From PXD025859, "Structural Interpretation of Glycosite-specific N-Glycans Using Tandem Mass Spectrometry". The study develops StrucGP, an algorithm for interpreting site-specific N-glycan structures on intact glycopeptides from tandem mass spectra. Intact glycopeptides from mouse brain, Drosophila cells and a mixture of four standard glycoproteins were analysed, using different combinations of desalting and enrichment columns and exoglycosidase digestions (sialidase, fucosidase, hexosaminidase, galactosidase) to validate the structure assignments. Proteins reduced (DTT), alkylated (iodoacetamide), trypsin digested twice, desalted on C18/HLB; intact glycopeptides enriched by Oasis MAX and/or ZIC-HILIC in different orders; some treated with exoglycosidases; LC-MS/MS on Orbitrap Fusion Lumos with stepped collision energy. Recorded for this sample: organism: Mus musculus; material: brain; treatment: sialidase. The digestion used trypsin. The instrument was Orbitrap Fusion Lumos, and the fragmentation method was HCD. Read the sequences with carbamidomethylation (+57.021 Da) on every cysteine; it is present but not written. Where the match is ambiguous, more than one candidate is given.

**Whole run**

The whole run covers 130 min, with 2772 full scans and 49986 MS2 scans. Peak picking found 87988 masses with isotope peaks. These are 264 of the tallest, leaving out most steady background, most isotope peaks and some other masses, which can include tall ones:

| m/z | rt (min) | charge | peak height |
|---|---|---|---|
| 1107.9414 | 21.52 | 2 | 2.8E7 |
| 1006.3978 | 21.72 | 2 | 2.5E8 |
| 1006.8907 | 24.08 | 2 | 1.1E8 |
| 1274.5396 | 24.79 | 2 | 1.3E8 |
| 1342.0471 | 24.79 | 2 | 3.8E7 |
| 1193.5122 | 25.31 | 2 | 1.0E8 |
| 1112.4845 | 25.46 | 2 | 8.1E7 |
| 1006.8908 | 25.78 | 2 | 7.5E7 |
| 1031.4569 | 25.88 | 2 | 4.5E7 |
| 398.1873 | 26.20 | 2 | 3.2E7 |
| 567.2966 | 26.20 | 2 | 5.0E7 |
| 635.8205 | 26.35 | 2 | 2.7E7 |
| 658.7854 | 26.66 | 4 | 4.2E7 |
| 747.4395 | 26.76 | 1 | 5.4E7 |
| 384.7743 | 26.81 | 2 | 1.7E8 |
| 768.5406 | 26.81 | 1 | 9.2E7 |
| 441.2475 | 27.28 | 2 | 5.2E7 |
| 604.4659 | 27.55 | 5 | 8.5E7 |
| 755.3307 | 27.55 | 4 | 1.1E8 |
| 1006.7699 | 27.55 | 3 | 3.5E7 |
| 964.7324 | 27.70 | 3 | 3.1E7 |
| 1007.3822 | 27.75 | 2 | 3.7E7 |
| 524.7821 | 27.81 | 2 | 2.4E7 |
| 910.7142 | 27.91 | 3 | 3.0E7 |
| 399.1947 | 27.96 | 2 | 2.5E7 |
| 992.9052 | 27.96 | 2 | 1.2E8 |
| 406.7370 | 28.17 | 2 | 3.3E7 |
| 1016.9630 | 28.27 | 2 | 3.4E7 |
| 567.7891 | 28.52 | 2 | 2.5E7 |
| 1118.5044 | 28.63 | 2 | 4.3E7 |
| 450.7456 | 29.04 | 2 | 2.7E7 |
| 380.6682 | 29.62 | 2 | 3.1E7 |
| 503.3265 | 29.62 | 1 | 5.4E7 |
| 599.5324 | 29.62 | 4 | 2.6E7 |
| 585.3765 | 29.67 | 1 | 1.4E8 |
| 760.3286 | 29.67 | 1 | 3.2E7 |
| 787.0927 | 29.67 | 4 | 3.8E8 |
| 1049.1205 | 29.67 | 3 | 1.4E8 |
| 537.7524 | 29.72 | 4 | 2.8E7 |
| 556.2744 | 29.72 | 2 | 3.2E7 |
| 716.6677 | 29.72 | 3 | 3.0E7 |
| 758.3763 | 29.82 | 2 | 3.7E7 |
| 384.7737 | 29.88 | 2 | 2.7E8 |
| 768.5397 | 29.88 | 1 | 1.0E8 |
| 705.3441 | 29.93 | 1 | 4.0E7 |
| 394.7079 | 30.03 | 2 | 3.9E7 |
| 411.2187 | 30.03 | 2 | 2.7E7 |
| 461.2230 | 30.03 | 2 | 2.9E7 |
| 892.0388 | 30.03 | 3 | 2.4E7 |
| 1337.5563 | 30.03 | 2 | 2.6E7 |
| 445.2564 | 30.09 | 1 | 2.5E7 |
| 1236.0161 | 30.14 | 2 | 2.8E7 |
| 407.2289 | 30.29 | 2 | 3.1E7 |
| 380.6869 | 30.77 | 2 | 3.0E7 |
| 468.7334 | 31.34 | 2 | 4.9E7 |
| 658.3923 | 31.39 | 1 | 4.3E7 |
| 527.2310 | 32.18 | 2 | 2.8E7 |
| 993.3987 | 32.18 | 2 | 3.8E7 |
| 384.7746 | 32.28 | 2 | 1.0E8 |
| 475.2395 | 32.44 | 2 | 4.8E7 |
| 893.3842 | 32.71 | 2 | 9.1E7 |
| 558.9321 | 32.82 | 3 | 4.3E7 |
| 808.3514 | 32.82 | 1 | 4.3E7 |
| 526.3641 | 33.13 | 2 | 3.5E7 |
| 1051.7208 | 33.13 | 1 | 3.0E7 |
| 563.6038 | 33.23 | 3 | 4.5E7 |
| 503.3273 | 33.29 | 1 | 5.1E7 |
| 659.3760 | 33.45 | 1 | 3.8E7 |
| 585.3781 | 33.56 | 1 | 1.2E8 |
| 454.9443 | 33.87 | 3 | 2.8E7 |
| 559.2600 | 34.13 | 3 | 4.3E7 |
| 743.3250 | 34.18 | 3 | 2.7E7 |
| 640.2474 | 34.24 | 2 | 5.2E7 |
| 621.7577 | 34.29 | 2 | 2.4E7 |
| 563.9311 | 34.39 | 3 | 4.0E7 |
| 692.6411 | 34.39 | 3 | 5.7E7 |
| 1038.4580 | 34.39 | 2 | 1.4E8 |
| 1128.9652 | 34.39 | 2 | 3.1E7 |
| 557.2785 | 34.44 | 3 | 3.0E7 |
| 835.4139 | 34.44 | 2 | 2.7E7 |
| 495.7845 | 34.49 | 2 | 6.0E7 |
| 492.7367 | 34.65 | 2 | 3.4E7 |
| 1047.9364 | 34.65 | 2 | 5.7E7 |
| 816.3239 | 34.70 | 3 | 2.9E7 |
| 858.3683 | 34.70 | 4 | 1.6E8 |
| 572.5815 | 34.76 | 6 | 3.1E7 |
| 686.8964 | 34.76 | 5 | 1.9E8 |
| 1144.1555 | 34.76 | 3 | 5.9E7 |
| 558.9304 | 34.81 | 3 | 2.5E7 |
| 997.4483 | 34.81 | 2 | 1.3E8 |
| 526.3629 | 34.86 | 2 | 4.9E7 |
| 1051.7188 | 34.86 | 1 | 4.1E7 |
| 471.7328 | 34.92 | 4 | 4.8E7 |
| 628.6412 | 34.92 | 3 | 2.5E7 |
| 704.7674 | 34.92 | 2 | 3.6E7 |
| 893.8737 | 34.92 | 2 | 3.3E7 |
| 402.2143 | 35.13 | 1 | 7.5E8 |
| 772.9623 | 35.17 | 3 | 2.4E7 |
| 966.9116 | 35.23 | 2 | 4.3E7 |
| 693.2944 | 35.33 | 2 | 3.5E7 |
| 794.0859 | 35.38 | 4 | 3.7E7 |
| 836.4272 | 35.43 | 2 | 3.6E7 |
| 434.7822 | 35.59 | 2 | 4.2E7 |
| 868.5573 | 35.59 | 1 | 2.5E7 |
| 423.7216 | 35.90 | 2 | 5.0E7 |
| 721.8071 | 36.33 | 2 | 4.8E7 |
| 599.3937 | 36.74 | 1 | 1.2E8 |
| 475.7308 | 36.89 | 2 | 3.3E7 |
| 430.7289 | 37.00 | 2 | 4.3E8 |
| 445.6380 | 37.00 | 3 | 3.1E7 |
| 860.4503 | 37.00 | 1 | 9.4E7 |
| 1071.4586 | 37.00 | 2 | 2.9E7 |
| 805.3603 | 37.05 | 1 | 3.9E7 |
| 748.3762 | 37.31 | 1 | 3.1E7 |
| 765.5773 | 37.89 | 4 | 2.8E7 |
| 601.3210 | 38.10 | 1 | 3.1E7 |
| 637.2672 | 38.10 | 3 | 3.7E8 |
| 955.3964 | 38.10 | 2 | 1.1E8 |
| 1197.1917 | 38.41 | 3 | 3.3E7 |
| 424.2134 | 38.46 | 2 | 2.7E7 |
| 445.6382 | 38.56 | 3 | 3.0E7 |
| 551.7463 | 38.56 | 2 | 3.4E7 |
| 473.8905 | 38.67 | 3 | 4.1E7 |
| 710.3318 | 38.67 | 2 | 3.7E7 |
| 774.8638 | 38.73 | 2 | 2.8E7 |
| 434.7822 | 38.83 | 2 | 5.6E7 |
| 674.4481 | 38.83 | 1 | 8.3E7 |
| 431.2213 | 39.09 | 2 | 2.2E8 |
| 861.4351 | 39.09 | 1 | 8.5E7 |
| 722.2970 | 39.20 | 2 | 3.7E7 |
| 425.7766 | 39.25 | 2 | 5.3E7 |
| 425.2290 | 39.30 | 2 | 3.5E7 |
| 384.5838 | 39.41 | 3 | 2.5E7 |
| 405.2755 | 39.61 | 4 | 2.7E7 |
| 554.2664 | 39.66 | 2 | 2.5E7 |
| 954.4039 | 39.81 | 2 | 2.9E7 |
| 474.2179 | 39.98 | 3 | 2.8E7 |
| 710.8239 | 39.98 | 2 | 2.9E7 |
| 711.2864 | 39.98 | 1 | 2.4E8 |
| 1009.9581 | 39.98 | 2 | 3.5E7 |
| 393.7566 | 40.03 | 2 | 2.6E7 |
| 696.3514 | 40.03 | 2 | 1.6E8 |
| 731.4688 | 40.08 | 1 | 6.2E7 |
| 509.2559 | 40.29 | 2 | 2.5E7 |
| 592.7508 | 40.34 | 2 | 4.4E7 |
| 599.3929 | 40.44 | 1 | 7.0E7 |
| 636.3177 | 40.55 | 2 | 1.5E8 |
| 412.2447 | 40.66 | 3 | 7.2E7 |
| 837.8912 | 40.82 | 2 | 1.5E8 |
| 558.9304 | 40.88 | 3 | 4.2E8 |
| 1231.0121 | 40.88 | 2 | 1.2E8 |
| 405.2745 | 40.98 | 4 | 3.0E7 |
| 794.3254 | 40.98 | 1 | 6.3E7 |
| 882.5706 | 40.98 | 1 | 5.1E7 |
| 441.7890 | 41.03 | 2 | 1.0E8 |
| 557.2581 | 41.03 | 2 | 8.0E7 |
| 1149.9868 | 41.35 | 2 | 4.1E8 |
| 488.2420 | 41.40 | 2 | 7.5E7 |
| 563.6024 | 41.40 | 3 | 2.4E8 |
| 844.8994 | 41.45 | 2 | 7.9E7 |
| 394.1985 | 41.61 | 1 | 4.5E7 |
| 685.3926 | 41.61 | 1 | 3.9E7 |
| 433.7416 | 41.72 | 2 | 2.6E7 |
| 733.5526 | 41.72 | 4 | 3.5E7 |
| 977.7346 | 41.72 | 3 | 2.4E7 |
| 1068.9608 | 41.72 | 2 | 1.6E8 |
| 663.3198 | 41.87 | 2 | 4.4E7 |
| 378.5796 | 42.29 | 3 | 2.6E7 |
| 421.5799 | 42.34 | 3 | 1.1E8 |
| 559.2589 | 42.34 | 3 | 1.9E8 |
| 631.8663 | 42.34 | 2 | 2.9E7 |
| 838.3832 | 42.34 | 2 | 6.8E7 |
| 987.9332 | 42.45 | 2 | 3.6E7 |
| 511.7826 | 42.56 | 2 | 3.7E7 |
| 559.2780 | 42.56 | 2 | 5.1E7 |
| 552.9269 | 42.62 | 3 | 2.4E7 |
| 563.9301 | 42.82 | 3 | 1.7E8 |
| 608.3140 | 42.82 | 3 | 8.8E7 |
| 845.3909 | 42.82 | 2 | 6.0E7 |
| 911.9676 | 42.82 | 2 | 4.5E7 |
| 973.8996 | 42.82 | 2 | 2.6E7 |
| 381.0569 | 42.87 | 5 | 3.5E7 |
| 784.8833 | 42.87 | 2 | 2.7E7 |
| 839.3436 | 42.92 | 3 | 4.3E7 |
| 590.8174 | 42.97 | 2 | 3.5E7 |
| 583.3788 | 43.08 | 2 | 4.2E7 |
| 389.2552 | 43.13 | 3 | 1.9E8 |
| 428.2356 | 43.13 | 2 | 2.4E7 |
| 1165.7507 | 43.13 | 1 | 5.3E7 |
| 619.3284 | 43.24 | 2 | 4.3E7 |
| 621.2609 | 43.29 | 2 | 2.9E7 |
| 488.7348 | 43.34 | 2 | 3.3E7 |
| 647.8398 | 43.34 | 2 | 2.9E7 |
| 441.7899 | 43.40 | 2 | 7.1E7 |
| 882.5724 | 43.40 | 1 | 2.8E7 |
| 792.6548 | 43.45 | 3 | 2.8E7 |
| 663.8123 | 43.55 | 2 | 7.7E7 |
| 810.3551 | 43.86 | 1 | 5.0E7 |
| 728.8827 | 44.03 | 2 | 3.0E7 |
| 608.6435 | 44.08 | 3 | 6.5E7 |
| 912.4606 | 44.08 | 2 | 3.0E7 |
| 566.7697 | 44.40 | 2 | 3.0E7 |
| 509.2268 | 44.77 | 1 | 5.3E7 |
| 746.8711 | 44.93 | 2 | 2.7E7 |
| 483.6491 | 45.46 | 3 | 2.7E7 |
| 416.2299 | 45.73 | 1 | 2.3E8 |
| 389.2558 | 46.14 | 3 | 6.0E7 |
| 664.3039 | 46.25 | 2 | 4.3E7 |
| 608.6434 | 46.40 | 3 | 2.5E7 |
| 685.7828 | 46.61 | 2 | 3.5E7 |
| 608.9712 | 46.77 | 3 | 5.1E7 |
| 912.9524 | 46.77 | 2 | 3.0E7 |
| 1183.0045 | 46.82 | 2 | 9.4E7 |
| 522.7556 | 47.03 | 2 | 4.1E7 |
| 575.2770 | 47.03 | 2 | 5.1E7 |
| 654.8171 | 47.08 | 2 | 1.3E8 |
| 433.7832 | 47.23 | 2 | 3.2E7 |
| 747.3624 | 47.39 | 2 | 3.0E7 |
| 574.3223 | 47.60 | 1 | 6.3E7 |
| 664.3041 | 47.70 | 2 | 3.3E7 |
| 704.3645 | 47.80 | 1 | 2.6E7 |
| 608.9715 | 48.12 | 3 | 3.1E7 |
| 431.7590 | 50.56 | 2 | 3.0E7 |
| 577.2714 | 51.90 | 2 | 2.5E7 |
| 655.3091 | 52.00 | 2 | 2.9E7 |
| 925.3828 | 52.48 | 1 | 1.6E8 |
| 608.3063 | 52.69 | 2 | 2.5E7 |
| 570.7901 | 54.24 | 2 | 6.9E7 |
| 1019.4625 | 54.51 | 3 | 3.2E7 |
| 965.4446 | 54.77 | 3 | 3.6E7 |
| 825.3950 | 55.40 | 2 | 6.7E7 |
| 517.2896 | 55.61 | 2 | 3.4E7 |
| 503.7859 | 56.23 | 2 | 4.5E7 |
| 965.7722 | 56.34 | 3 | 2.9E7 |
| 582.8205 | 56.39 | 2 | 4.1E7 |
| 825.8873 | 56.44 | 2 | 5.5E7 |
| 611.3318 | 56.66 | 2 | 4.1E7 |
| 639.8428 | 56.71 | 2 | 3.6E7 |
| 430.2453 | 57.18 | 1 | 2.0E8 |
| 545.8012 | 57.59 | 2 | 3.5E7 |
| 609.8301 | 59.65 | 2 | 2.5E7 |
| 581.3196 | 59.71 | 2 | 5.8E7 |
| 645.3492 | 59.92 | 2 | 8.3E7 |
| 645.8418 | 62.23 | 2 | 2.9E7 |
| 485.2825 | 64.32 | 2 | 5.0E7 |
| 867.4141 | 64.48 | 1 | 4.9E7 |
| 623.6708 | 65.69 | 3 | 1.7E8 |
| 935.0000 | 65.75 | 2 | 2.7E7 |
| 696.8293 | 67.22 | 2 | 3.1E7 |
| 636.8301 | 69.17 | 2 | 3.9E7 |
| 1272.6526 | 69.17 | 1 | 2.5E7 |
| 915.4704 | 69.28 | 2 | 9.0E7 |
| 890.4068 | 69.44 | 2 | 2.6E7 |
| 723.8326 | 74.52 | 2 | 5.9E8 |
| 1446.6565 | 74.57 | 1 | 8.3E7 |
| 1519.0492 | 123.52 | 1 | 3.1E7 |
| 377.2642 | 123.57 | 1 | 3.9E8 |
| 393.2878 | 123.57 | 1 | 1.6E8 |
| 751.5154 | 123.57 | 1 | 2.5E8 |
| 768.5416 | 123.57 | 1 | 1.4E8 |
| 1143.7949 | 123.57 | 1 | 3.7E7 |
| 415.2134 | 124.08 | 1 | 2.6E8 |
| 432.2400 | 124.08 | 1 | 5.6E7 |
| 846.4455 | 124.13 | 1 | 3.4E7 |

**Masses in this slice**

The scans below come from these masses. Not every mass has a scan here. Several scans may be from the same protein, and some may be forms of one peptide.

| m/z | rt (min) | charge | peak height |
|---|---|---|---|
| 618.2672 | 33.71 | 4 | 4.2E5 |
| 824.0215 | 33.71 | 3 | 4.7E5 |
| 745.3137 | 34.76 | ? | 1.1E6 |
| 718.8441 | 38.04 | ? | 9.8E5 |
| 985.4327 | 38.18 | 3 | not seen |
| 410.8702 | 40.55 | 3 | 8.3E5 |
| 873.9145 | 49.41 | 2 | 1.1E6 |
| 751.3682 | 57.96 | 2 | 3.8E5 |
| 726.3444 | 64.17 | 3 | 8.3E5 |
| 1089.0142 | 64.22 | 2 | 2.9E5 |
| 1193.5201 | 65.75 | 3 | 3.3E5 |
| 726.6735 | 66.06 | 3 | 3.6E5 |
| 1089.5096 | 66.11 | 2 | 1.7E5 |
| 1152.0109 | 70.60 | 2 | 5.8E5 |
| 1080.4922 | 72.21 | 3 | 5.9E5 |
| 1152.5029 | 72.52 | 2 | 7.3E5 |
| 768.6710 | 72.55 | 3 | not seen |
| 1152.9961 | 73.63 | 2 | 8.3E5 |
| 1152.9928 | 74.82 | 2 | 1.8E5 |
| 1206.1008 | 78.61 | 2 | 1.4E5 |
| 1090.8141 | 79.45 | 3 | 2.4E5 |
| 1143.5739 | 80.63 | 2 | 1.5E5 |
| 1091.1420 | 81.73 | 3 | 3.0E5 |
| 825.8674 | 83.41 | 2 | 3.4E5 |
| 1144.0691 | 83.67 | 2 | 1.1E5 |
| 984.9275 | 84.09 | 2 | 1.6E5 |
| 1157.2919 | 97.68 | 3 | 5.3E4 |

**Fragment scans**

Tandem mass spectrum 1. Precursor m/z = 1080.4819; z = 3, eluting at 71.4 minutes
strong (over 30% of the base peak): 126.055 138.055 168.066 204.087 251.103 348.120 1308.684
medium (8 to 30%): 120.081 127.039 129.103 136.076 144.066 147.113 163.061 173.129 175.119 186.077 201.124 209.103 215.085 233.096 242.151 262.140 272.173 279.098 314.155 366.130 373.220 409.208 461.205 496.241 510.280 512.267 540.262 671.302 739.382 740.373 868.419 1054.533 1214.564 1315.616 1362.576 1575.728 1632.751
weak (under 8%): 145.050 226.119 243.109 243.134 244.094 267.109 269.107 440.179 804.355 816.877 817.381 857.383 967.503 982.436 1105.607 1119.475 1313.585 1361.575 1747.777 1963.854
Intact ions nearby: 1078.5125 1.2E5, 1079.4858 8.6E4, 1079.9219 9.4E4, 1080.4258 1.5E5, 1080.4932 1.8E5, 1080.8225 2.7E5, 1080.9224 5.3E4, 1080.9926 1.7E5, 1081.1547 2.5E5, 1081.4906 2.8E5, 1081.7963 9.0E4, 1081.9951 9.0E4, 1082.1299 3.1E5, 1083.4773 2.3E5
Peak identities:
120.081,imm(F)
129.103,y1-H2O
147.113,y1
215.085,b2-H2O
233.096,b2
262.140,y2
314.155,b3-H2O
409.208,y3
496.241,y4
512.267,a5
540.262,b5
671.302,b6
857.383,b7
868.419,y8
982.436,y9
1119.475,b9
1313.585,y12
1361.575,b11
1362.576,b11 M+1
Putative peptide: MTVAHMWFDNQIHEADTTENQ[+0.9840]SGVSFDK
ID confidence: moderate
Other candidates: MTVAHMWFDNQIHEADTTEN[+0.9840]QSGVSFDK (very weak)

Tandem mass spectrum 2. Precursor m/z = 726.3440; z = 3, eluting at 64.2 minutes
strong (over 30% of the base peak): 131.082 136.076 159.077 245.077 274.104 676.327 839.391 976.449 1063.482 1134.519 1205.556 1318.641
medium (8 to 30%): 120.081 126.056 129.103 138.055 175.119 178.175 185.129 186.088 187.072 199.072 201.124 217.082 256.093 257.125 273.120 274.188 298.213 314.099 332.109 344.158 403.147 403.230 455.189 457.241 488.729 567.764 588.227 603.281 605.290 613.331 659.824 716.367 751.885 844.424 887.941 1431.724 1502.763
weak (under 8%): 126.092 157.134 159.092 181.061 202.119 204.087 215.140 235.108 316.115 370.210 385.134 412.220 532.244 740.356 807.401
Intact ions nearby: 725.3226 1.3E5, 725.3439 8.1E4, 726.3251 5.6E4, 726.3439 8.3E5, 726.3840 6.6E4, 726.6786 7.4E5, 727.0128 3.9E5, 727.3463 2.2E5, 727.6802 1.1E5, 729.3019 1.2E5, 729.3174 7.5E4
Peak identities:
131.082,a2
136.076,imm(Y)
157.134,internal AL-CO
159.077,b2
175.119,y1
185.129,internal AL
186.088,internal GQ
187.072,internal AD
199.072,internal ES-H2O
202.119,y3++
217.082,internal ES
235.108,internal YA
245.077,internal DE
256.093,b3-H2O
257.125,internal GQA
273.120,internal SGQ
274.104,b3
274.188,y2
298.213,internal ALL
314.099,internal DES-H2O
316.115,internal ADE
332.109,internal DES
344.158,internal SGQA
370.210,internal GQAL
385.134,b4-H2O
403.147,b4
403.230,y3
488.729,y8++
532.244,y9++
567.764,y10++
603.281,y11++
605.290,y5
659.824,y12++
676.327,y6
716.367,y13++
751.885,y14++
807.401,y15-NH3++
839.391,y7
844.424,y16++
887.941,y17++
976.449,y8
1063.482,y9
1134.519,y10
1205.556,y11
1318.641,y12
1431.724,y13
1502.763,y14
Putative peptide: SADESGQALLAASHYASDEVR
ID confidence: very strong

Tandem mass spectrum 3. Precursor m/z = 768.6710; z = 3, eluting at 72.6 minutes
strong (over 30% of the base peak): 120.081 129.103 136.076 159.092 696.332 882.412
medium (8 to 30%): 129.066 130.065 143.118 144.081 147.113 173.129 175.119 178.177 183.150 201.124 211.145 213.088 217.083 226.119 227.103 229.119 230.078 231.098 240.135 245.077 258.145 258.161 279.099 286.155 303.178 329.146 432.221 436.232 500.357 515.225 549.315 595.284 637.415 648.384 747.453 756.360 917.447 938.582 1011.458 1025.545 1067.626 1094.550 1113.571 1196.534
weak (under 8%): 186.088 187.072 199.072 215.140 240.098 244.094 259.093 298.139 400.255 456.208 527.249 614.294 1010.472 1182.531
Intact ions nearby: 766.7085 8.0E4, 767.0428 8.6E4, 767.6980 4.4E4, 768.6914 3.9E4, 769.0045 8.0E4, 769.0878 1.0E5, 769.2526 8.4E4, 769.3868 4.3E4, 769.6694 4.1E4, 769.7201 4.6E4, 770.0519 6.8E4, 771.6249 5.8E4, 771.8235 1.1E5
Peak identities:
136.076,imm(Y)
159.092,imm(W)
175.119,y1
186.088,internal GQ
201.124,internal VE-CO
217.083,internal ED-CO
229.119,internal VE
230.078,internal ND
245.077,internal ED
258.161,a2
286.155,b2
303.178,y2
329.146,internal VND
432.221,y3
515.225,b4
595.284,y4
614.294,b5
696.332,y5
882.412,y6
1011.458,y7
1196.534,y9
Putative peptide: WVNDVEDSYGQQ[+0.9840]WTYEQR
ID confidence: weak
Other candidates: WVNDVEDSYGQ[+0.9840]QWTYEQR (weak)

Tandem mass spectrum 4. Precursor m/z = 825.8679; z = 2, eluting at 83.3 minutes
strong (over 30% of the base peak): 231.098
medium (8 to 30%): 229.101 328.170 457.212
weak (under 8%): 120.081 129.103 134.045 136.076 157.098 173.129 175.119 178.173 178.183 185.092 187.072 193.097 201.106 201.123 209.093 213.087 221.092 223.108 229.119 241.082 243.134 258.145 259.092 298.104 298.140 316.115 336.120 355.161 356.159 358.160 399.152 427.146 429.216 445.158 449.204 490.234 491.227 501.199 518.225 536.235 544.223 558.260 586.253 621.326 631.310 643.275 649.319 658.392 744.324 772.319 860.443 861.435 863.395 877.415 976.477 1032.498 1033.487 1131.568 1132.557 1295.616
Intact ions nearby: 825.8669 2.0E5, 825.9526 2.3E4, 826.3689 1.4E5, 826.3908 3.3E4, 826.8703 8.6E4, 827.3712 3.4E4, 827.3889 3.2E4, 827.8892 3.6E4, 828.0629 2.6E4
Peak identities:
134.045,y1
136.076,imm(Y)
173.129,a2
187.072,internal EG
193.097,internal GY-CO
201.106,internal PM-CO
201.123,b2
213.087,y2-H2O
221.092,internal GY
229.101,internal PM
229.119,internal DL
231.098,y2
241.082,internal EE-H2O
258.145,b3
259.092,internal EE
298.104,internal EEG-H2O
316.115,internal EEG
328.170,internal PMV
336.120,internal GYD
358.160,internal VEE
399.152,y4-H2O
445.158,internal EEGE
449.204,internal LGYD
457.212,internal DLPM
518.225,b5-H2O
536.235,b5
586.253,internal PMVEE
621.326,a6
631.310,b6-H2O
643.275,internal PMVEEG
649.319,b6
877.415,b8
976.477,b9
Putative peptide: SLGYDLPMVEEGEPD
ID confidence: very strong

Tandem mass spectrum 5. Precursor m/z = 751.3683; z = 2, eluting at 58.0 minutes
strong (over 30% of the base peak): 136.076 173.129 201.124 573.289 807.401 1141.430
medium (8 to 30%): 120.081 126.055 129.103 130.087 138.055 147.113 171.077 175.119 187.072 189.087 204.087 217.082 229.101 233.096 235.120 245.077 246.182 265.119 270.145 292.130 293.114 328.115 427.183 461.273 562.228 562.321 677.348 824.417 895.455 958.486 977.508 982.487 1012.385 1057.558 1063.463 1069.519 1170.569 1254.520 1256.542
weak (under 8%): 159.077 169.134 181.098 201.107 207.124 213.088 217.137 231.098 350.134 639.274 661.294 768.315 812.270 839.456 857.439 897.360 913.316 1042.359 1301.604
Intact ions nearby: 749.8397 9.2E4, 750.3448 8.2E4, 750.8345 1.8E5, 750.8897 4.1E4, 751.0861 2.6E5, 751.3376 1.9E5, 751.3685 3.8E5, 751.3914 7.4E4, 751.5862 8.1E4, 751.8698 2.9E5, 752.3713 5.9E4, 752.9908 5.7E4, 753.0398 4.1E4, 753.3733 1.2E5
Peak identities:
120.081,imm(F)
129.103,y1-H2O
130.087,y1-NH3
147.113,y1
173.129,a2
201.124,b2
246.182,y2
461.273,y4
562.321,y5
677.348,y6
824.417,y7
895.455,y8
982.487,y9
1069.519,y10
1170.569,y11
1256.542,b12
1301.604,y12
Putative peptide: SLMTSSAFDTSQVK
ID confidence: very strong

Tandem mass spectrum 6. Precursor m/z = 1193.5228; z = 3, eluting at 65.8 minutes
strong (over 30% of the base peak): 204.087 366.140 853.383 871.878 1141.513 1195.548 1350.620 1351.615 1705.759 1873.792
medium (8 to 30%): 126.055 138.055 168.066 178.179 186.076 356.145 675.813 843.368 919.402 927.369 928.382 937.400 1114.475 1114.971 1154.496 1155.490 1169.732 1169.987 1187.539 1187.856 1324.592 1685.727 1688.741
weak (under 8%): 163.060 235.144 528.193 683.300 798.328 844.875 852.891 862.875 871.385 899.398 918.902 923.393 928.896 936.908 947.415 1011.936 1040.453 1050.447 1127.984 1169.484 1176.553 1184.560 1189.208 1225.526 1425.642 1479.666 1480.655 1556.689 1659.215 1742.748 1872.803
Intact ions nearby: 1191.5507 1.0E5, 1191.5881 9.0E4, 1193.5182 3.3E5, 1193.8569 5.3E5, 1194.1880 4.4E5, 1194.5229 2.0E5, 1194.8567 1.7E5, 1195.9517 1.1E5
Peak identities:
235.144,a2
356.145,internal PQ[+0.9840]E
675.813,y12++
683.300,y6
798.328,y7
843.368,b15++
844.875,y15-NH3++
853.383,y15++
862.875,b16-H2O++
871.878,b16++
918.902,y16++
919.402,y16++ M+1
927.369,y8
937.400,b17++
947.415,y17++
1011.936,y18++
1040.453,y9
1050.447,b19++
1114.971,b20++
1127.984,y20++
1154.496,y10
1155.490,y10 M+1
1225.526,b11
1324.592,b12
1350.620,y12
1351.615,y12 M+1
1425.642,b13
1479.666,y13
1556.689,b14
1685.727,b15
1688.741,y15-NH3
1705.759,y15
1742.748,b16
1873.792,b17
Putative peptide: YVSSDGTEKEEVTMQ[+0.9840]GMPQ[+0.9840]EPVNIEDGDNYSK
ID confidence: strong

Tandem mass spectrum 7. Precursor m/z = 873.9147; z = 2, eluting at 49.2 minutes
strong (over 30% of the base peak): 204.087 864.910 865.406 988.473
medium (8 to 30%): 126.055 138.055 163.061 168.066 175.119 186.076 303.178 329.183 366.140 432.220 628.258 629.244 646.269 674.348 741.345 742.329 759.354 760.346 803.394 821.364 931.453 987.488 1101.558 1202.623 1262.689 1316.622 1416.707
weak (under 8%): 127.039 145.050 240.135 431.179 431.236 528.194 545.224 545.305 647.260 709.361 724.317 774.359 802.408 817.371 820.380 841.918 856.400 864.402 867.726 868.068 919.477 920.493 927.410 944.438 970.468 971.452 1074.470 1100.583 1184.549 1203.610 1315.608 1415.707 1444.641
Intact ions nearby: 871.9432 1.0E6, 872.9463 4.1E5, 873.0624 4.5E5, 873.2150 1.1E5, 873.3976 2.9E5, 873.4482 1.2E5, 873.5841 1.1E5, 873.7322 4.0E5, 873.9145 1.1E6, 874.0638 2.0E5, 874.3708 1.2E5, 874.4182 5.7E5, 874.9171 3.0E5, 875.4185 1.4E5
Peak identities:
175.119,y1
303.178,y2
329.183,internal NTI
431.179,b4
432.220,y3
528.194,b5-NH3
545.224,b5
545.305,y4
628.258,b6-H2O
629.244,b6-NH3
646.269,b6
674.348,y5
741.345,b7-H2O
742.329,b7-NH3
759.354,b7
803.394,y6
817.371,y14++
864.910,parent-H2O++
865.406,parent-NH3++
927.410,b9-NH3
931.453,y7
944.438,b9
970.468,y8-H2O
971.452,y8-NH3
988.473,y8
1101.558,y9
1315.608,b12
1316.622,b12 M+1
1444.641,b13
Putative peptide: LSDDNTIGQEEIQ[+0.9840]QR
ID confidence: strong
Other candidates: LSDDNTIGQEEIQQ[+0.9840]R (very weak)

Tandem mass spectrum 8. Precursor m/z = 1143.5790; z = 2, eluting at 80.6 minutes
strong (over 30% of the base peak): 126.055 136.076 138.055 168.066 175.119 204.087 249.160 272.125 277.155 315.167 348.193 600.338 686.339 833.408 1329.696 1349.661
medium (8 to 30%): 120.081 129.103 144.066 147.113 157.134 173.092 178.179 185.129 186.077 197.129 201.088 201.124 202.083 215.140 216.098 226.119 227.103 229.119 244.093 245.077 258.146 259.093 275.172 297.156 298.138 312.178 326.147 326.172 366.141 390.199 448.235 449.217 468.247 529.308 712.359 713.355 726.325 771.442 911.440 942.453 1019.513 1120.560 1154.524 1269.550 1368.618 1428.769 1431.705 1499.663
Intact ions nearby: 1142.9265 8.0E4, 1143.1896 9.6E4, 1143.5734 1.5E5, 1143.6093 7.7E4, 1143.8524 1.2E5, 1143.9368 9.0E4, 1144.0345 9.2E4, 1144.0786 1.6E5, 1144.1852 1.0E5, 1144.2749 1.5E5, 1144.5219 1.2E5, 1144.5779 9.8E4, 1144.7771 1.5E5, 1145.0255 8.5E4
Peak identities:
129.103,y1-H2O
147.113,y1
173.092,a2
201.088,b2
258.146,y2-NH3
272.125,b3
275.172,y2
468.247,b5-H2O
1329.696,y12
1428.769,y13
Putative peptide: EAALTNEEVGADLEQ[+0.9840]VEVLQK
ID confidence: weak

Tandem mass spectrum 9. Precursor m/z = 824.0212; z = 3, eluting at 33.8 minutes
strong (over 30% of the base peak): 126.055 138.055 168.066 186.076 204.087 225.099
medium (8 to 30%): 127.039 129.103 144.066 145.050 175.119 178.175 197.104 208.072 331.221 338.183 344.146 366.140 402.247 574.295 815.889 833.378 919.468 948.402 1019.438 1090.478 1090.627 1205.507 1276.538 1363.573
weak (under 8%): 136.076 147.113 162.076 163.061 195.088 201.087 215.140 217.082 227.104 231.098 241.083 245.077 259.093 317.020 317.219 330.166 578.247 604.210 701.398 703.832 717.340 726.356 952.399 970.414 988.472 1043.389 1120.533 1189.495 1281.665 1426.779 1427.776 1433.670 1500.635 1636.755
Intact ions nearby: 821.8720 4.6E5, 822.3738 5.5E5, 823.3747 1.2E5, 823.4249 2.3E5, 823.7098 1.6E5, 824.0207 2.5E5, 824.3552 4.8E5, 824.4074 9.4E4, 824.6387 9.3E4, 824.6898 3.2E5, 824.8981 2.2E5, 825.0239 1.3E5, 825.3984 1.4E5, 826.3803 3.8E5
Peak identities:
175.119,y1
197.104,a2
225.099,b2
338.183,b3
402.247,y3
574.295,y5
833.378,y8
948.402,y9
952.399,b9-H2O
970.414,b9
1019.438,y10
1090.478,y11
1205.507,y12
1276.538,y13
1363.573,y14
1500.635,y15
Putative peptide: SHLAEDSQ[+0.9840]THSADAADGSDGDLNR
ID confidence: strong

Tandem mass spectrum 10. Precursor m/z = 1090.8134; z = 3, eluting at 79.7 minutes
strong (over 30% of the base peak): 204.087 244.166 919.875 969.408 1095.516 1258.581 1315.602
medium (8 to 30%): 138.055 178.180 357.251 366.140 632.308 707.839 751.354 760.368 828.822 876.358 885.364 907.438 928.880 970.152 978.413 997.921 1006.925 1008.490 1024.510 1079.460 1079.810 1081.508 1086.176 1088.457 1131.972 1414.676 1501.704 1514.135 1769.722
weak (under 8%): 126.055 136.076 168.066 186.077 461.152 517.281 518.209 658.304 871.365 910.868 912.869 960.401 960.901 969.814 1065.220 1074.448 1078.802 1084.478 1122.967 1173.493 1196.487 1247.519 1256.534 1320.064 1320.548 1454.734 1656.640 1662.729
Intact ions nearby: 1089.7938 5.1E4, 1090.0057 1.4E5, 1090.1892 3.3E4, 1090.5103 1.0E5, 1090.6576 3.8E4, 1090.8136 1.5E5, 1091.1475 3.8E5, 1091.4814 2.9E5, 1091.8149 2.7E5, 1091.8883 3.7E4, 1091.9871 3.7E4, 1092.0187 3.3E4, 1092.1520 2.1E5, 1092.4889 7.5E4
Peak identities:
136.076,imm(Y)
244.166,y2
357.251,y3
461.152,internal SEED
517.281,y4
632.308,y5
658.304,y11++
707.839,y12++
751.354,y13++
760.368,y6
828.822,b15++
876.358,b16-H2O++
885.364,b16++
907.438,y7
919.875,b17-H2O++
928.880,b17++
969.408,b18-H2O++
978.413,b18++
997.921,b19-H2O++
1006.925,b19++
1008.490,y8
1079.460,b20-H2O++
1088.457,b20++
1095.516,y9
1122.967,b21-H2O++
1131.972,b21++
1173.493,b22-H2O++
1196.487,b11
1258.581,y10
1315.602,y11
1320.064,b24++
1414.676,y12
1501.704,y13
1514.135,b27++
1656.640,b15
1769.722,b16
Putative peptide: ESESSDHPPMVSEEDISVGYSTFQDCLPK
ID confidence: very strong

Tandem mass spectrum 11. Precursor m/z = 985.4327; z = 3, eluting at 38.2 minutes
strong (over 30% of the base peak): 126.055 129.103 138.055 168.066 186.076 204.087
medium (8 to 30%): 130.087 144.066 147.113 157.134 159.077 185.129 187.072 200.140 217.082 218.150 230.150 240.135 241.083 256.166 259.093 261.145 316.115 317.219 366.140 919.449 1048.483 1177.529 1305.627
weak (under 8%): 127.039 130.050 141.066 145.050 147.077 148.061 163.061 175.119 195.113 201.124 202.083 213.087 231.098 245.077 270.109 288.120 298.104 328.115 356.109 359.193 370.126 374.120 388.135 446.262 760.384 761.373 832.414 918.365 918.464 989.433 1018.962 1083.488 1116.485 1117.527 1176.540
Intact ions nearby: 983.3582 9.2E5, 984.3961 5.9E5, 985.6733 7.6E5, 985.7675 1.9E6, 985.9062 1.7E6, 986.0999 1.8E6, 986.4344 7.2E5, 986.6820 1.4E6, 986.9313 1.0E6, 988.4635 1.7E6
Peak identities: no assignments
Putative peptide: none found

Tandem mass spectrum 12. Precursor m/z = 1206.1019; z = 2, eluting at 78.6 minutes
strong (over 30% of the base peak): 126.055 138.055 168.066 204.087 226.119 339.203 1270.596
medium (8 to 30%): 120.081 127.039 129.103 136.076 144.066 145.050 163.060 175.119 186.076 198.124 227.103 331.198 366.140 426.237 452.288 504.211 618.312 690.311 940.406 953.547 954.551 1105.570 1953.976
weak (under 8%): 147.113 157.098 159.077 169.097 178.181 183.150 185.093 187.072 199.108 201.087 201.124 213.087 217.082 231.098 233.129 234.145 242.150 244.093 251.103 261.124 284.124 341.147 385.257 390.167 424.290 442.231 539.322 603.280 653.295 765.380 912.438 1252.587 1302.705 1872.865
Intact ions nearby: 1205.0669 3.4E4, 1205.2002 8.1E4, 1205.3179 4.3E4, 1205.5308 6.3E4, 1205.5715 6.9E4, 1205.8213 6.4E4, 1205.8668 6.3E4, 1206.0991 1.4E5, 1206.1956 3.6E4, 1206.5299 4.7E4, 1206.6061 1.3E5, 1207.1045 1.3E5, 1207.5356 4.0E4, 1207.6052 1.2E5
Peak identities:
120.081,imm(F)
129.103,y1-H2O
136.076,imm(Y)
147.113,y1
198.124,a2
226.119,b2
234.145,y2
331.198,y3
339.203,b3
390.167,internal PYE
424.290,a4
442.231,y4-H2O
452.288,b4
504.211,internal PYEN
539.322,b5
603.280,internal PYENV
618.312,y6
653.295,internal PSSSFF
765.380,y7
1252.587,y12-H2O
1270.596,y12
1872.865,y17
Putative peptide: PQIISPYENVPSSSFFSAEPSK
ID confidence: very strong

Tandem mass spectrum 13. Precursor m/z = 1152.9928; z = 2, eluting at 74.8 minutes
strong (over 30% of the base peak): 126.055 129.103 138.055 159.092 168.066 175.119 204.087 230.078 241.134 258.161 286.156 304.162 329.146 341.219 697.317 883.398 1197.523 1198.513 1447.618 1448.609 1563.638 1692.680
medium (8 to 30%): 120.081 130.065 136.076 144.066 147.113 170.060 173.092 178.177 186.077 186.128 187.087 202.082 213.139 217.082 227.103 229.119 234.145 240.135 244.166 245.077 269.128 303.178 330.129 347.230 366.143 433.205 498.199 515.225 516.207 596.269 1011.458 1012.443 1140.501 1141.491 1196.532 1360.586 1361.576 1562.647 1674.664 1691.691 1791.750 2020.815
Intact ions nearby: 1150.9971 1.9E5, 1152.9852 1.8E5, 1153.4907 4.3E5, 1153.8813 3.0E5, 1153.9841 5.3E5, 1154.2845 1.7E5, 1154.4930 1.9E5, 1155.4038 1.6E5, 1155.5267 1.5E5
Peak identities:
136.076,imm(Y)
159.092,imm(W)
175.119,y1
258.161,a2
286.156,b2
304.162,y2
329.146,internal VND
433.205,y3
498.199,b4-NH3
515.225,b4
596.269,y4
697.317,y5
883.398,y6
1012.443,y7
1140.501,y8
1197.523,y9
1360.586,y10
1447.618,y11
1448.609,y11 M+1
1562.647,y12
1674.664,y13-NH3
1691.691,y13
1692.680,b14-NH3
Putative peptide: WVNDVEDSYGQQ[+0.9840]WTYEQ[+0.9840]R
ID confidence: moderate
Other candidates: WVNDVEDSYGQ[+0.9840]QWTYEQ[+0.9840]R (very weak)

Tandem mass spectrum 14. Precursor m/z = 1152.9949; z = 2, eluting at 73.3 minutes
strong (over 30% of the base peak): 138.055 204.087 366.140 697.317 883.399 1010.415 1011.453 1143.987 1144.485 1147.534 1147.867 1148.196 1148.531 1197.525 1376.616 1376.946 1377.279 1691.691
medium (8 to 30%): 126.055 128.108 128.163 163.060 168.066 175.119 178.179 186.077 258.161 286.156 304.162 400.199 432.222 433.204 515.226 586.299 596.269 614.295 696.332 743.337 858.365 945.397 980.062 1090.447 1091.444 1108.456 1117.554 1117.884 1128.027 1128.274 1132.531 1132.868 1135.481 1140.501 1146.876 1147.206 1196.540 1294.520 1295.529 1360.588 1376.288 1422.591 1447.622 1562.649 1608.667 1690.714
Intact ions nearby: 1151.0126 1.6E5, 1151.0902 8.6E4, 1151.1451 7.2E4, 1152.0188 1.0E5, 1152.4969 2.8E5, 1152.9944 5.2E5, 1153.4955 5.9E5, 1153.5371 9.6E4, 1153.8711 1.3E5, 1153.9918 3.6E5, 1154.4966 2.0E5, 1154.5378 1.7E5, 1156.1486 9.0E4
Peak identities:
175.119,y1
258.161,a2
286.156,b2
304.162,y2
400.199,b3
433.204,y3
515.226,b4
586.299,a5
596.269,y4
614.295,b5
697.317,y5
743.337,b6
858.365,b7
883.399,y6
945.397,b8
1010.415,y16++
1011.453,y7
1090.447,b9-H2O
1091.444,b9-NH3
1108.456,b9
1140.501,y8
1143.987,parent-H2O++
1144.485,parent-NH3++
1197.525,y9
1294.520,b11
1295.529,b11 M+1
1360.588,y10
1422.591,b12
1447.622,y11
1562.649,y12
1608.667,b13
1691.691,y13
Putative peptide: WVNDVEDSYGQ[+0.9840]QWTYEQ[+0.9840]R
ID confidence: strong

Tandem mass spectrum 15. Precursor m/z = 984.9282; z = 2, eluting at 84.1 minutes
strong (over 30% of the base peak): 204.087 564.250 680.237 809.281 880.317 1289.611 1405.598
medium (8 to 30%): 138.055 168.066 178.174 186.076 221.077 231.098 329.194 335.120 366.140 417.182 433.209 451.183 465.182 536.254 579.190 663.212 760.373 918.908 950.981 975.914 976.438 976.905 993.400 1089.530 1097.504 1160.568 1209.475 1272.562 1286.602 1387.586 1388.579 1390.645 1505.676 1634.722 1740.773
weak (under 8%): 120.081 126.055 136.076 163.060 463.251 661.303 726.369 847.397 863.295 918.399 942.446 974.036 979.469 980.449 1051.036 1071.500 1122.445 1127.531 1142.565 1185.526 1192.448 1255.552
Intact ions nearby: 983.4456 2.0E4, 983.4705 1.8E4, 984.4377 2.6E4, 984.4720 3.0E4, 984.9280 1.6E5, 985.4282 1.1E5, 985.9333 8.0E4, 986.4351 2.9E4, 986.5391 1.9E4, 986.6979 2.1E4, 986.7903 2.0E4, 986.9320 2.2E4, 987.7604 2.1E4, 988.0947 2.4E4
Peak identities:
120.081,imm(F)
221.077,y2
231.098,internal ET
335.120,y3
417.182,internal AMDV
465.182,b4
536.254,a5
564.250,b5
579.190,y5
661.303,b6
663.212,y6-NH3
680.237,y6
760.373,b7
809.281,y7
847.397,b8
863.295,y8-NH3
880.317,y8
975.914,parent-H2O++
976.438,b9
993.400,y9
1089.530,b10
1122.445,y10
1142.565,b11-H2O
1160.568,b11
1192.448,y11-NH3
1209.475,y11
1289.611,b12
1387.586,y13-H2O
1388.579,y13-NH3
1390.645,b13
1405.598,y13
1505.676,b14
1634.722,b15
Putative peptide: FAMDVPVSELAETDENSD
ID confidence: very strong

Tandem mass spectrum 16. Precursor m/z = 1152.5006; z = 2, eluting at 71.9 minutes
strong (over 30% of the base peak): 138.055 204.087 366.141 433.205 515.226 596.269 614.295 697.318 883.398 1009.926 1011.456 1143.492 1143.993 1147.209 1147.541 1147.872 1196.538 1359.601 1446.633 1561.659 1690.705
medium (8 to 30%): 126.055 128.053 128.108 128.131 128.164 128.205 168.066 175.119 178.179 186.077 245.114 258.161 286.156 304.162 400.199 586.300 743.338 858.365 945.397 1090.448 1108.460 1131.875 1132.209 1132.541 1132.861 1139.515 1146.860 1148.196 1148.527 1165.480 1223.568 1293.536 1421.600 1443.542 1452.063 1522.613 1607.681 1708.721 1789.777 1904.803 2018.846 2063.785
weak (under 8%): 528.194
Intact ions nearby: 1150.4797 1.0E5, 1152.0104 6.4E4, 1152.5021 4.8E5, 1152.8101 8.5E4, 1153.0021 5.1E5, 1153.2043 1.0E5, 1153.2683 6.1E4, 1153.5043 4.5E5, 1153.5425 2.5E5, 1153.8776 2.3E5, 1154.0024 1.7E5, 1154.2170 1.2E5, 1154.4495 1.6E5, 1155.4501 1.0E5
Compared with scan 14, the neutral mass is about 0.99 Da lighter. Shared peaks include scan 14's b9, y1, y2, y3, y4, y5, y6 and y7. Shifted by that mass: scan 14's b11 to 1293.536, b12 to 1421.600, b13 to 1607.681, y8 to 1139.515, y9 to 1196.538.
Peak identities:
175.119,y1
258.161,a2
286.156,b2
304.162,y2
400.199,b3
433.205,y3
515.226,b4
586.300,a5
596.269,y4
614.295,b5
697.318,y5
743.338,b6
858.365,b7
883.398,y6
945.397,b8
1009.926,y16++
1011.456,y7
1090.448,b9-H2O
1108.460,b9
1139.515,y8
1143.492,parent-H2O++
1143.993,parent-NH3++
1165.480,b10
1196.538,y9
1293.536,b11
1359.601,y10
1421.600,b12
1446.633,y11
1561.659,y12
1607.681,b13
1690.705,y13
1708.721,b14
1789.777,y14
1904.803,y15
2018.846,y16
Putative peptide: WVNDVEDSYGQQWTYEQ[+0.9840]R
ID confidence: very strong

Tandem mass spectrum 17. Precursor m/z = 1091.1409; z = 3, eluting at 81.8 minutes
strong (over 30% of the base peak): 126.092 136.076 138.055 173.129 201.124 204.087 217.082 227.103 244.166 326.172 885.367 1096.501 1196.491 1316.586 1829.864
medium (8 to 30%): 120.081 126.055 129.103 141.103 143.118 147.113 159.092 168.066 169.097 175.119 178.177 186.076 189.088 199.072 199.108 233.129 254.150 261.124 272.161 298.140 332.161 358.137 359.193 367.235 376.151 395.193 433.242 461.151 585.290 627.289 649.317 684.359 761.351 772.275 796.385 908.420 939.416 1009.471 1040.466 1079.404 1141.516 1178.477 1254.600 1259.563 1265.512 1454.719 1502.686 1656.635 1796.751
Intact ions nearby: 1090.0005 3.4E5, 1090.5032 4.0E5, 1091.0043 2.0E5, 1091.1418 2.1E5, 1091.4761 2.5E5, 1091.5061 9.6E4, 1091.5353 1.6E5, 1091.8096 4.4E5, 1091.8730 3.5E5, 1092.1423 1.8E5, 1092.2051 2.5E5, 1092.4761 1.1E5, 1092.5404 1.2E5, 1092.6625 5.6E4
Relative to scan 10, the neutral mass is about 0.98 Da heavier. The peaks in common include scan 10's b11, b15, b16++ and y2. Shifted by that mass: scan 10's y6 to 761.351, y7 to 908.420, y8 to 1009.471, y9 to 1096.501, y10 to 1259.563.
Peak identities:
120.081,imm(F)
129.103,y1-H2O
136.076,imm(Y)
147.113,y1
189.088,a2
199.072,b2-H2O
217.082,b2
244.166,y2
461.151,internal SEED
761.351,y6
772.275,b7
885.367,b16++
908.420,y7
1009.471,y8
1079.404,b10-H2O
1096.501,y9
1178.477,b11-H2O
1196.491,b11
1259.563,y10
1265.512,b12-H2O
1316.586,y11
1502.686,y13
1656.635,b15
Putative peptide: ESESSDHPPMVSEEDISVGYSTFQ[+0.9840]DCLPK
ID confidence: strong

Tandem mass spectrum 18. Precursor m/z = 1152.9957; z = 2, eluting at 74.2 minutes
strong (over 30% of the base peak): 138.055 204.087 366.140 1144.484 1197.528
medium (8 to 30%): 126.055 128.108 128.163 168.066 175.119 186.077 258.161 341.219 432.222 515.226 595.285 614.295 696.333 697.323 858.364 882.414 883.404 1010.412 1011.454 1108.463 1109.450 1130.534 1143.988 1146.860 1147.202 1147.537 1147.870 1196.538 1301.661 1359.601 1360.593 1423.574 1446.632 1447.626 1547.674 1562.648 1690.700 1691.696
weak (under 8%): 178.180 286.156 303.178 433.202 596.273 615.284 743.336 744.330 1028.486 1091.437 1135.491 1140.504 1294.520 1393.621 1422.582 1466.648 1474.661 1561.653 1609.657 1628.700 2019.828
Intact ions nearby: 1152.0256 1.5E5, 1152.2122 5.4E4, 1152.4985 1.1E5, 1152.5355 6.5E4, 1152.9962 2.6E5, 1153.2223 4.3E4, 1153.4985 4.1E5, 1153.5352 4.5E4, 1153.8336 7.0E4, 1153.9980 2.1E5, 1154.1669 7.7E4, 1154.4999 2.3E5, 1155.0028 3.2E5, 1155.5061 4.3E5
The same precursor as scan 14. A modification may sit on another residue here, which would move the fragments between the two sites. The peaks in common include that scan's y7, y8, y9, y10, y11, y12, y13 and y16++.
Peak identities:
175.119,y1
258.161,a2
286.156,b2
303.178,y2
432.222,y3
515.226,b4
595.285,y4
614.295,b5
696.333,y5
743.336,b6
858.364,b7
882.414,y6
1010.412,y16++
1011.454,y7
1091.437,b9-NH3
1108.463,b9
1140.504,y8
1143.988,parent-H2O++
1144.484,parent-NH3++
1197.528,y9
1294.520,b11
1360.593,y10
1423.574,b12
1447.626,y11
1562.648,y12
1609.657,b13
1691.696,y13
2019.828,y16
Putative peptide: WVNDVEDSYGQ[+0.9840]Q[+0.9840]WTYEQR
ID confidence: very strong

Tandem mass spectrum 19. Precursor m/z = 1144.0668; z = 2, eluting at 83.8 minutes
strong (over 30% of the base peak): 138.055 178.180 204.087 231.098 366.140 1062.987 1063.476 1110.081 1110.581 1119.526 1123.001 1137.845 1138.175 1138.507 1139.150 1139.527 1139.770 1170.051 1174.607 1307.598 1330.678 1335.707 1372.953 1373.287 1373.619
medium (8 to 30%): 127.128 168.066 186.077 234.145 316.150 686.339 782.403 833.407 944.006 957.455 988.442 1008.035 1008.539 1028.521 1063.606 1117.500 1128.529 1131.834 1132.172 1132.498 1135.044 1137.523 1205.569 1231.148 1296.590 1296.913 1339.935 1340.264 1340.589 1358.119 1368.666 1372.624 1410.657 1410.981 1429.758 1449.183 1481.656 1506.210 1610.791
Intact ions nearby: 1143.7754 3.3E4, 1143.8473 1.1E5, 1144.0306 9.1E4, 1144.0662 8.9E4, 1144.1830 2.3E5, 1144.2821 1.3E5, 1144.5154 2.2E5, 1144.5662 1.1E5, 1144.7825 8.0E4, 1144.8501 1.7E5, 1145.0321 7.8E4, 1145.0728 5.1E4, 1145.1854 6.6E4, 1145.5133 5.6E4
Peak identities: no assignments
Putative peptide: no confident match

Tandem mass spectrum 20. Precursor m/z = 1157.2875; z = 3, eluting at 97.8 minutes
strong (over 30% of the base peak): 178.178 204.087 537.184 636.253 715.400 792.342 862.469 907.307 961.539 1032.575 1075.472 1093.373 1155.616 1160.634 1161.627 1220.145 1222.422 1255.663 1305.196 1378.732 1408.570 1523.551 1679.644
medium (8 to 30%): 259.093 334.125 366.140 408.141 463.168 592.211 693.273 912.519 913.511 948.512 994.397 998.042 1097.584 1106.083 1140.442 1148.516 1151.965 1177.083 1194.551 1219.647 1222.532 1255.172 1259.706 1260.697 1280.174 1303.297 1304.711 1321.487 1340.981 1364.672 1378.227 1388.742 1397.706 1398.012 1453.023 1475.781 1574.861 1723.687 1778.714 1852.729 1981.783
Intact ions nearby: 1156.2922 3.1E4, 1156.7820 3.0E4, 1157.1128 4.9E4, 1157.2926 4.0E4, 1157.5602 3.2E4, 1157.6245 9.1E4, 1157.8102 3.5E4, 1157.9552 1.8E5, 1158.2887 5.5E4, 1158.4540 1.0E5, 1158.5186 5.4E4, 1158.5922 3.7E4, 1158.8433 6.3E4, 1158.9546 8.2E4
Peak identities:
715.400,y7
862.469,y8
912.519,b8
948.512,b19++
961.539,y9
998.042,b20++
1032.575,y10
1106.083,b22++
1155.616,b23++
1160.634,y11
1161.627,y11 M+1
1219.647,b24++
1220.145,b24++ M+1
1255.172,b25++
1255.663,b25++ M+1
1259.706,y12
1304.711,b26++
1378.227,b27++
1378.732,b27++ M+1
1388.742,y13
1475.781,y14
1574.861,y15
Putative peptide: IKQDSNLIGPEGGVLSSTVVSQ[+0.9840]VQAVFPEGALTK
ID confidence: strong

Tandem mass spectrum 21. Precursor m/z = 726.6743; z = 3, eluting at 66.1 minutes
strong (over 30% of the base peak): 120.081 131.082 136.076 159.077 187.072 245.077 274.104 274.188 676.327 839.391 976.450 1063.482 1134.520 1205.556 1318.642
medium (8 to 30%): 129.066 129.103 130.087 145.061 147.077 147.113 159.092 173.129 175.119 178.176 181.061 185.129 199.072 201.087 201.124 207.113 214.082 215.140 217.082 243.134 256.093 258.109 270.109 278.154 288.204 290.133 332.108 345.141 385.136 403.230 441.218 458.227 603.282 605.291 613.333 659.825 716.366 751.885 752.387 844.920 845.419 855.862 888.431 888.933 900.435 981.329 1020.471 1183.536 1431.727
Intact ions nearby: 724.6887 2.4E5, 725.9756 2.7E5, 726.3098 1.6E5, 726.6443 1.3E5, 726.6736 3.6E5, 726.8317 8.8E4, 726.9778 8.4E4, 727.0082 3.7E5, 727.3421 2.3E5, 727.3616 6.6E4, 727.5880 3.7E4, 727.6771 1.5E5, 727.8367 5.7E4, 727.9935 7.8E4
Relative to scan 2, this peptide measures about 0.99 Da heavier. Recurring here: that scan's y10, y11, y11++, y12, y12++, y13, y13++ and y14++. Shifted by that mass, divided by the ion's charge: that scan's y16++ to 844.920, y17++ to 888.431.
Peak identities:
131.082,a2
136.076,imm(Y)
145.061,internal SG
159.077,b2
175.119,y1
185.129,internal AL
187.072,internal AD
199.072,internal ES-H2O
201.087,internal Q[+0.9840]A
217.082,internal ES
245.077,internal DE
256.093,b3-H2O
258.109,internal GQ[+0.9840]A
274.104,b3
274.188,y2
332.108,internal DES
345.141,internal SGQ[+0.9840]A
385.136,b4-H2O
403.230,y3
603.282,y11++
605.291,y5
659.825,y12++
676.327,y6
716.366,y13++
751.885,y14++
752.387,y14++ M+1
839.391,y7
844.920,y16++
845.419,y16++ M+1
888.431,y17++
888.933,y17++ M+1
976.450,y8
1063.482,y9
1134.520,y10
1205.556,y11
1318.642,y12
1431.727,y13
Putative peptide: SADESGQ[+0.9840]ALLAASHYASDEVR
ID confidence: strong

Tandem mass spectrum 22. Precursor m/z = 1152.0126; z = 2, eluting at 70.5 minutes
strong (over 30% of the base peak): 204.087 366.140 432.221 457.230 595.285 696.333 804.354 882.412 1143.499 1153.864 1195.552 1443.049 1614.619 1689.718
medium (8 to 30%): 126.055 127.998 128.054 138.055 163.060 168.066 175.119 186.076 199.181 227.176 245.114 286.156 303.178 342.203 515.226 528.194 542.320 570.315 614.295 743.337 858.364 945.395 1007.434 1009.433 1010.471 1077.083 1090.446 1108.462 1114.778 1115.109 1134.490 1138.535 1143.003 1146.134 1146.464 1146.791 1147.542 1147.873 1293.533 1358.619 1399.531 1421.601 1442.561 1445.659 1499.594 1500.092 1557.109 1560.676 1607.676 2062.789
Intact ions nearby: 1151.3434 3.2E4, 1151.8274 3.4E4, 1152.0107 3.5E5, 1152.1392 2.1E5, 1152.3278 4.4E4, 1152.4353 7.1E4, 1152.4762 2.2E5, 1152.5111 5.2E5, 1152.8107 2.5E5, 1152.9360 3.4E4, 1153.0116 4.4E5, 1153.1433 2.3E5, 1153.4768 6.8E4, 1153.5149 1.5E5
Against scan 16, the neutral mass is about 0.98 Da lighter. Recurring here: that scan's b6, b7, b8, b9, b11, b12, b13 and y1. Shifted by that mass: that scan's y2 to 303.178, y3 to 432.221, y4 to 595.285, y5 to 696.333, y6 to 882.412.
Peak identities:
175.119,y1
286.156,b2
303.178,y2
432.221,y3
515.226,b4
595.285,y4
614.295,b5
696.333,y5
743.337,b6
858.364,b7
882.412,y6
945.395,b8
1009.433,y16++
1010.471,y7
1090.446,b9-H2O
1108.462,b9
1138.535,y8
1143.003,parent-H2O++
1143.499,parent-NH3++
1195.552,y9
1293.533,b11
1358.619,y10
1421.601,b12
1445.659,y11
1560.676,y12
1607.676,b13
1689.718,y13
Putative peptide: WVNDVEDSYGQQWTYEQR
ID confidence: very strong

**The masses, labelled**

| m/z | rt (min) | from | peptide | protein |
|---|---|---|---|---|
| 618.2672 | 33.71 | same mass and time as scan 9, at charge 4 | SHLAEDSQ[+0.9840]THSADAADGSDGDLNR | Ank2 |
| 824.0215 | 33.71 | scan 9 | SHLAEDSQ[+0.9840]THSADAADGSDGDLNR | Ank2 |
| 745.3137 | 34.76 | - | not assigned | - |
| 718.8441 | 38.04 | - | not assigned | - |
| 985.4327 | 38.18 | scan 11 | not assigned | - |
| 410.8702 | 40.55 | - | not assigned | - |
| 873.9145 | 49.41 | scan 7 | LSDDNTIGQEEIQ[+0.9840]QR (site uncertain) | Sptan1 |
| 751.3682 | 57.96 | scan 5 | SLMTSSAFDTSQVK | Sptan1 |
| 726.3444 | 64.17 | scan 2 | SADESGQALLAASHYASDEVR | Sptan1 |
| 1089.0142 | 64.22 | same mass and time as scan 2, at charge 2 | SADESGQALLAASHYASDEVR | Sptan1 |
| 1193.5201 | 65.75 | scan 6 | YVSSDGTEKEEVTMQ[+0.9840]GMPQ[+0.9840]EPVNIEDGDNYSK | Ank2 |
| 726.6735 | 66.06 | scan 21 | SADESGQ[+0.9840]ALLAASHYASDEVR | Sptan1 |
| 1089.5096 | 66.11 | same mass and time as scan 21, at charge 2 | SADESGQ[+0.9840]ALLAASHYASDEVR | Sptan1 |
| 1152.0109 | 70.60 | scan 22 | WVNDVEDSYGQQWTYEQR | Atp1a1 |
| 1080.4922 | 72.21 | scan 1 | MTVAHMWFDNQIHEADTTENQ[+0.9840]SGVSFDK (site uncertain) | Atp1a1 |
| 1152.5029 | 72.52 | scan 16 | WVNDVEDSYGQQWTYEQ[+0.9840]R | Atp1a1 |
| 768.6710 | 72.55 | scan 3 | WVNDVEDSYGQQ[+0.9840]WTYEQR (site uncertain) | Atp1a1 |
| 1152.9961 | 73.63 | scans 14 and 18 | WVNDVEDSYGQ[+0.9840]Q[+0.9840]WTYEQR | Atp1a1 |
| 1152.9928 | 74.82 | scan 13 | WVNDVEDSYGQQ[+0.9840]WTYEQ[+0.9840]R (site uncertain) | Atp1a1 |
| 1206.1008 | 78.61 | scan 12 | PQIISPYENVPSSSFFSAEPSK | Ank2 |
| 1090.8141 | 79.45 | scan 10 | ESESSDHPPMVSEEDISVGYSTFQDCLPK | Ank2 |
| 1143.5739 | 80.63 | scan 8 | EAALTNEEVGADLEQ[+0.9840]VEVLQK (uncertain) | Sptan1, if the peptide is right |
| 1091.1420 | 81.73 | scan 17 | ESESSDHPPMVSEEDISVGYSTFQ[+0.9840]DCLPK | Ank2 |
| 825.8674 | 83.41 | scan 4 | SLGYDLPMVEEGEPD | Sptan1 |
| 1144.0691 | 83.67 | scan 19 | not assigned | - |
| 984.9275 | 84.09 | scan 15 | FAMDVPVSELAETDENSD | Ank2 |
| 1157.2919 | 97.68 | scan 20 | IKQDSNLIGPEGGVLSSTVVSQ[+0.9840]VQAVFPEGALTK | Ank2 |

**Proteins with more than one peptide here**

- Scans 1, 3, 13, 14, 16, 18 and 22: 2 peptides of Sodium/potassium-transporting ATPase subunit alpha-1 (Atp1a1, Q8VDN2). These scans cover residues 386-413 and 894-911 of its 1023 residues.
- Scans 2, 4, 5, 7 and 21: 4 peptides of Spectrin alpha chain, non-erythrocytic 1 (Sptan1, P16546). These scans cover residues 419-439, 1723-1736, 1830-1844 and 2354-2368 of its 2472 residues. Scan 8 may belong here too.
- Scans 6, 9, 10, 12, 15, 17 and 20: 6 peptides of Ankyrin-2 (Ank2, Q8C8R3). These scans cover residues 1124-1157, 2701-2724, 2861-2900, 3653-3681 and 3848-3879 of its 3898 residues.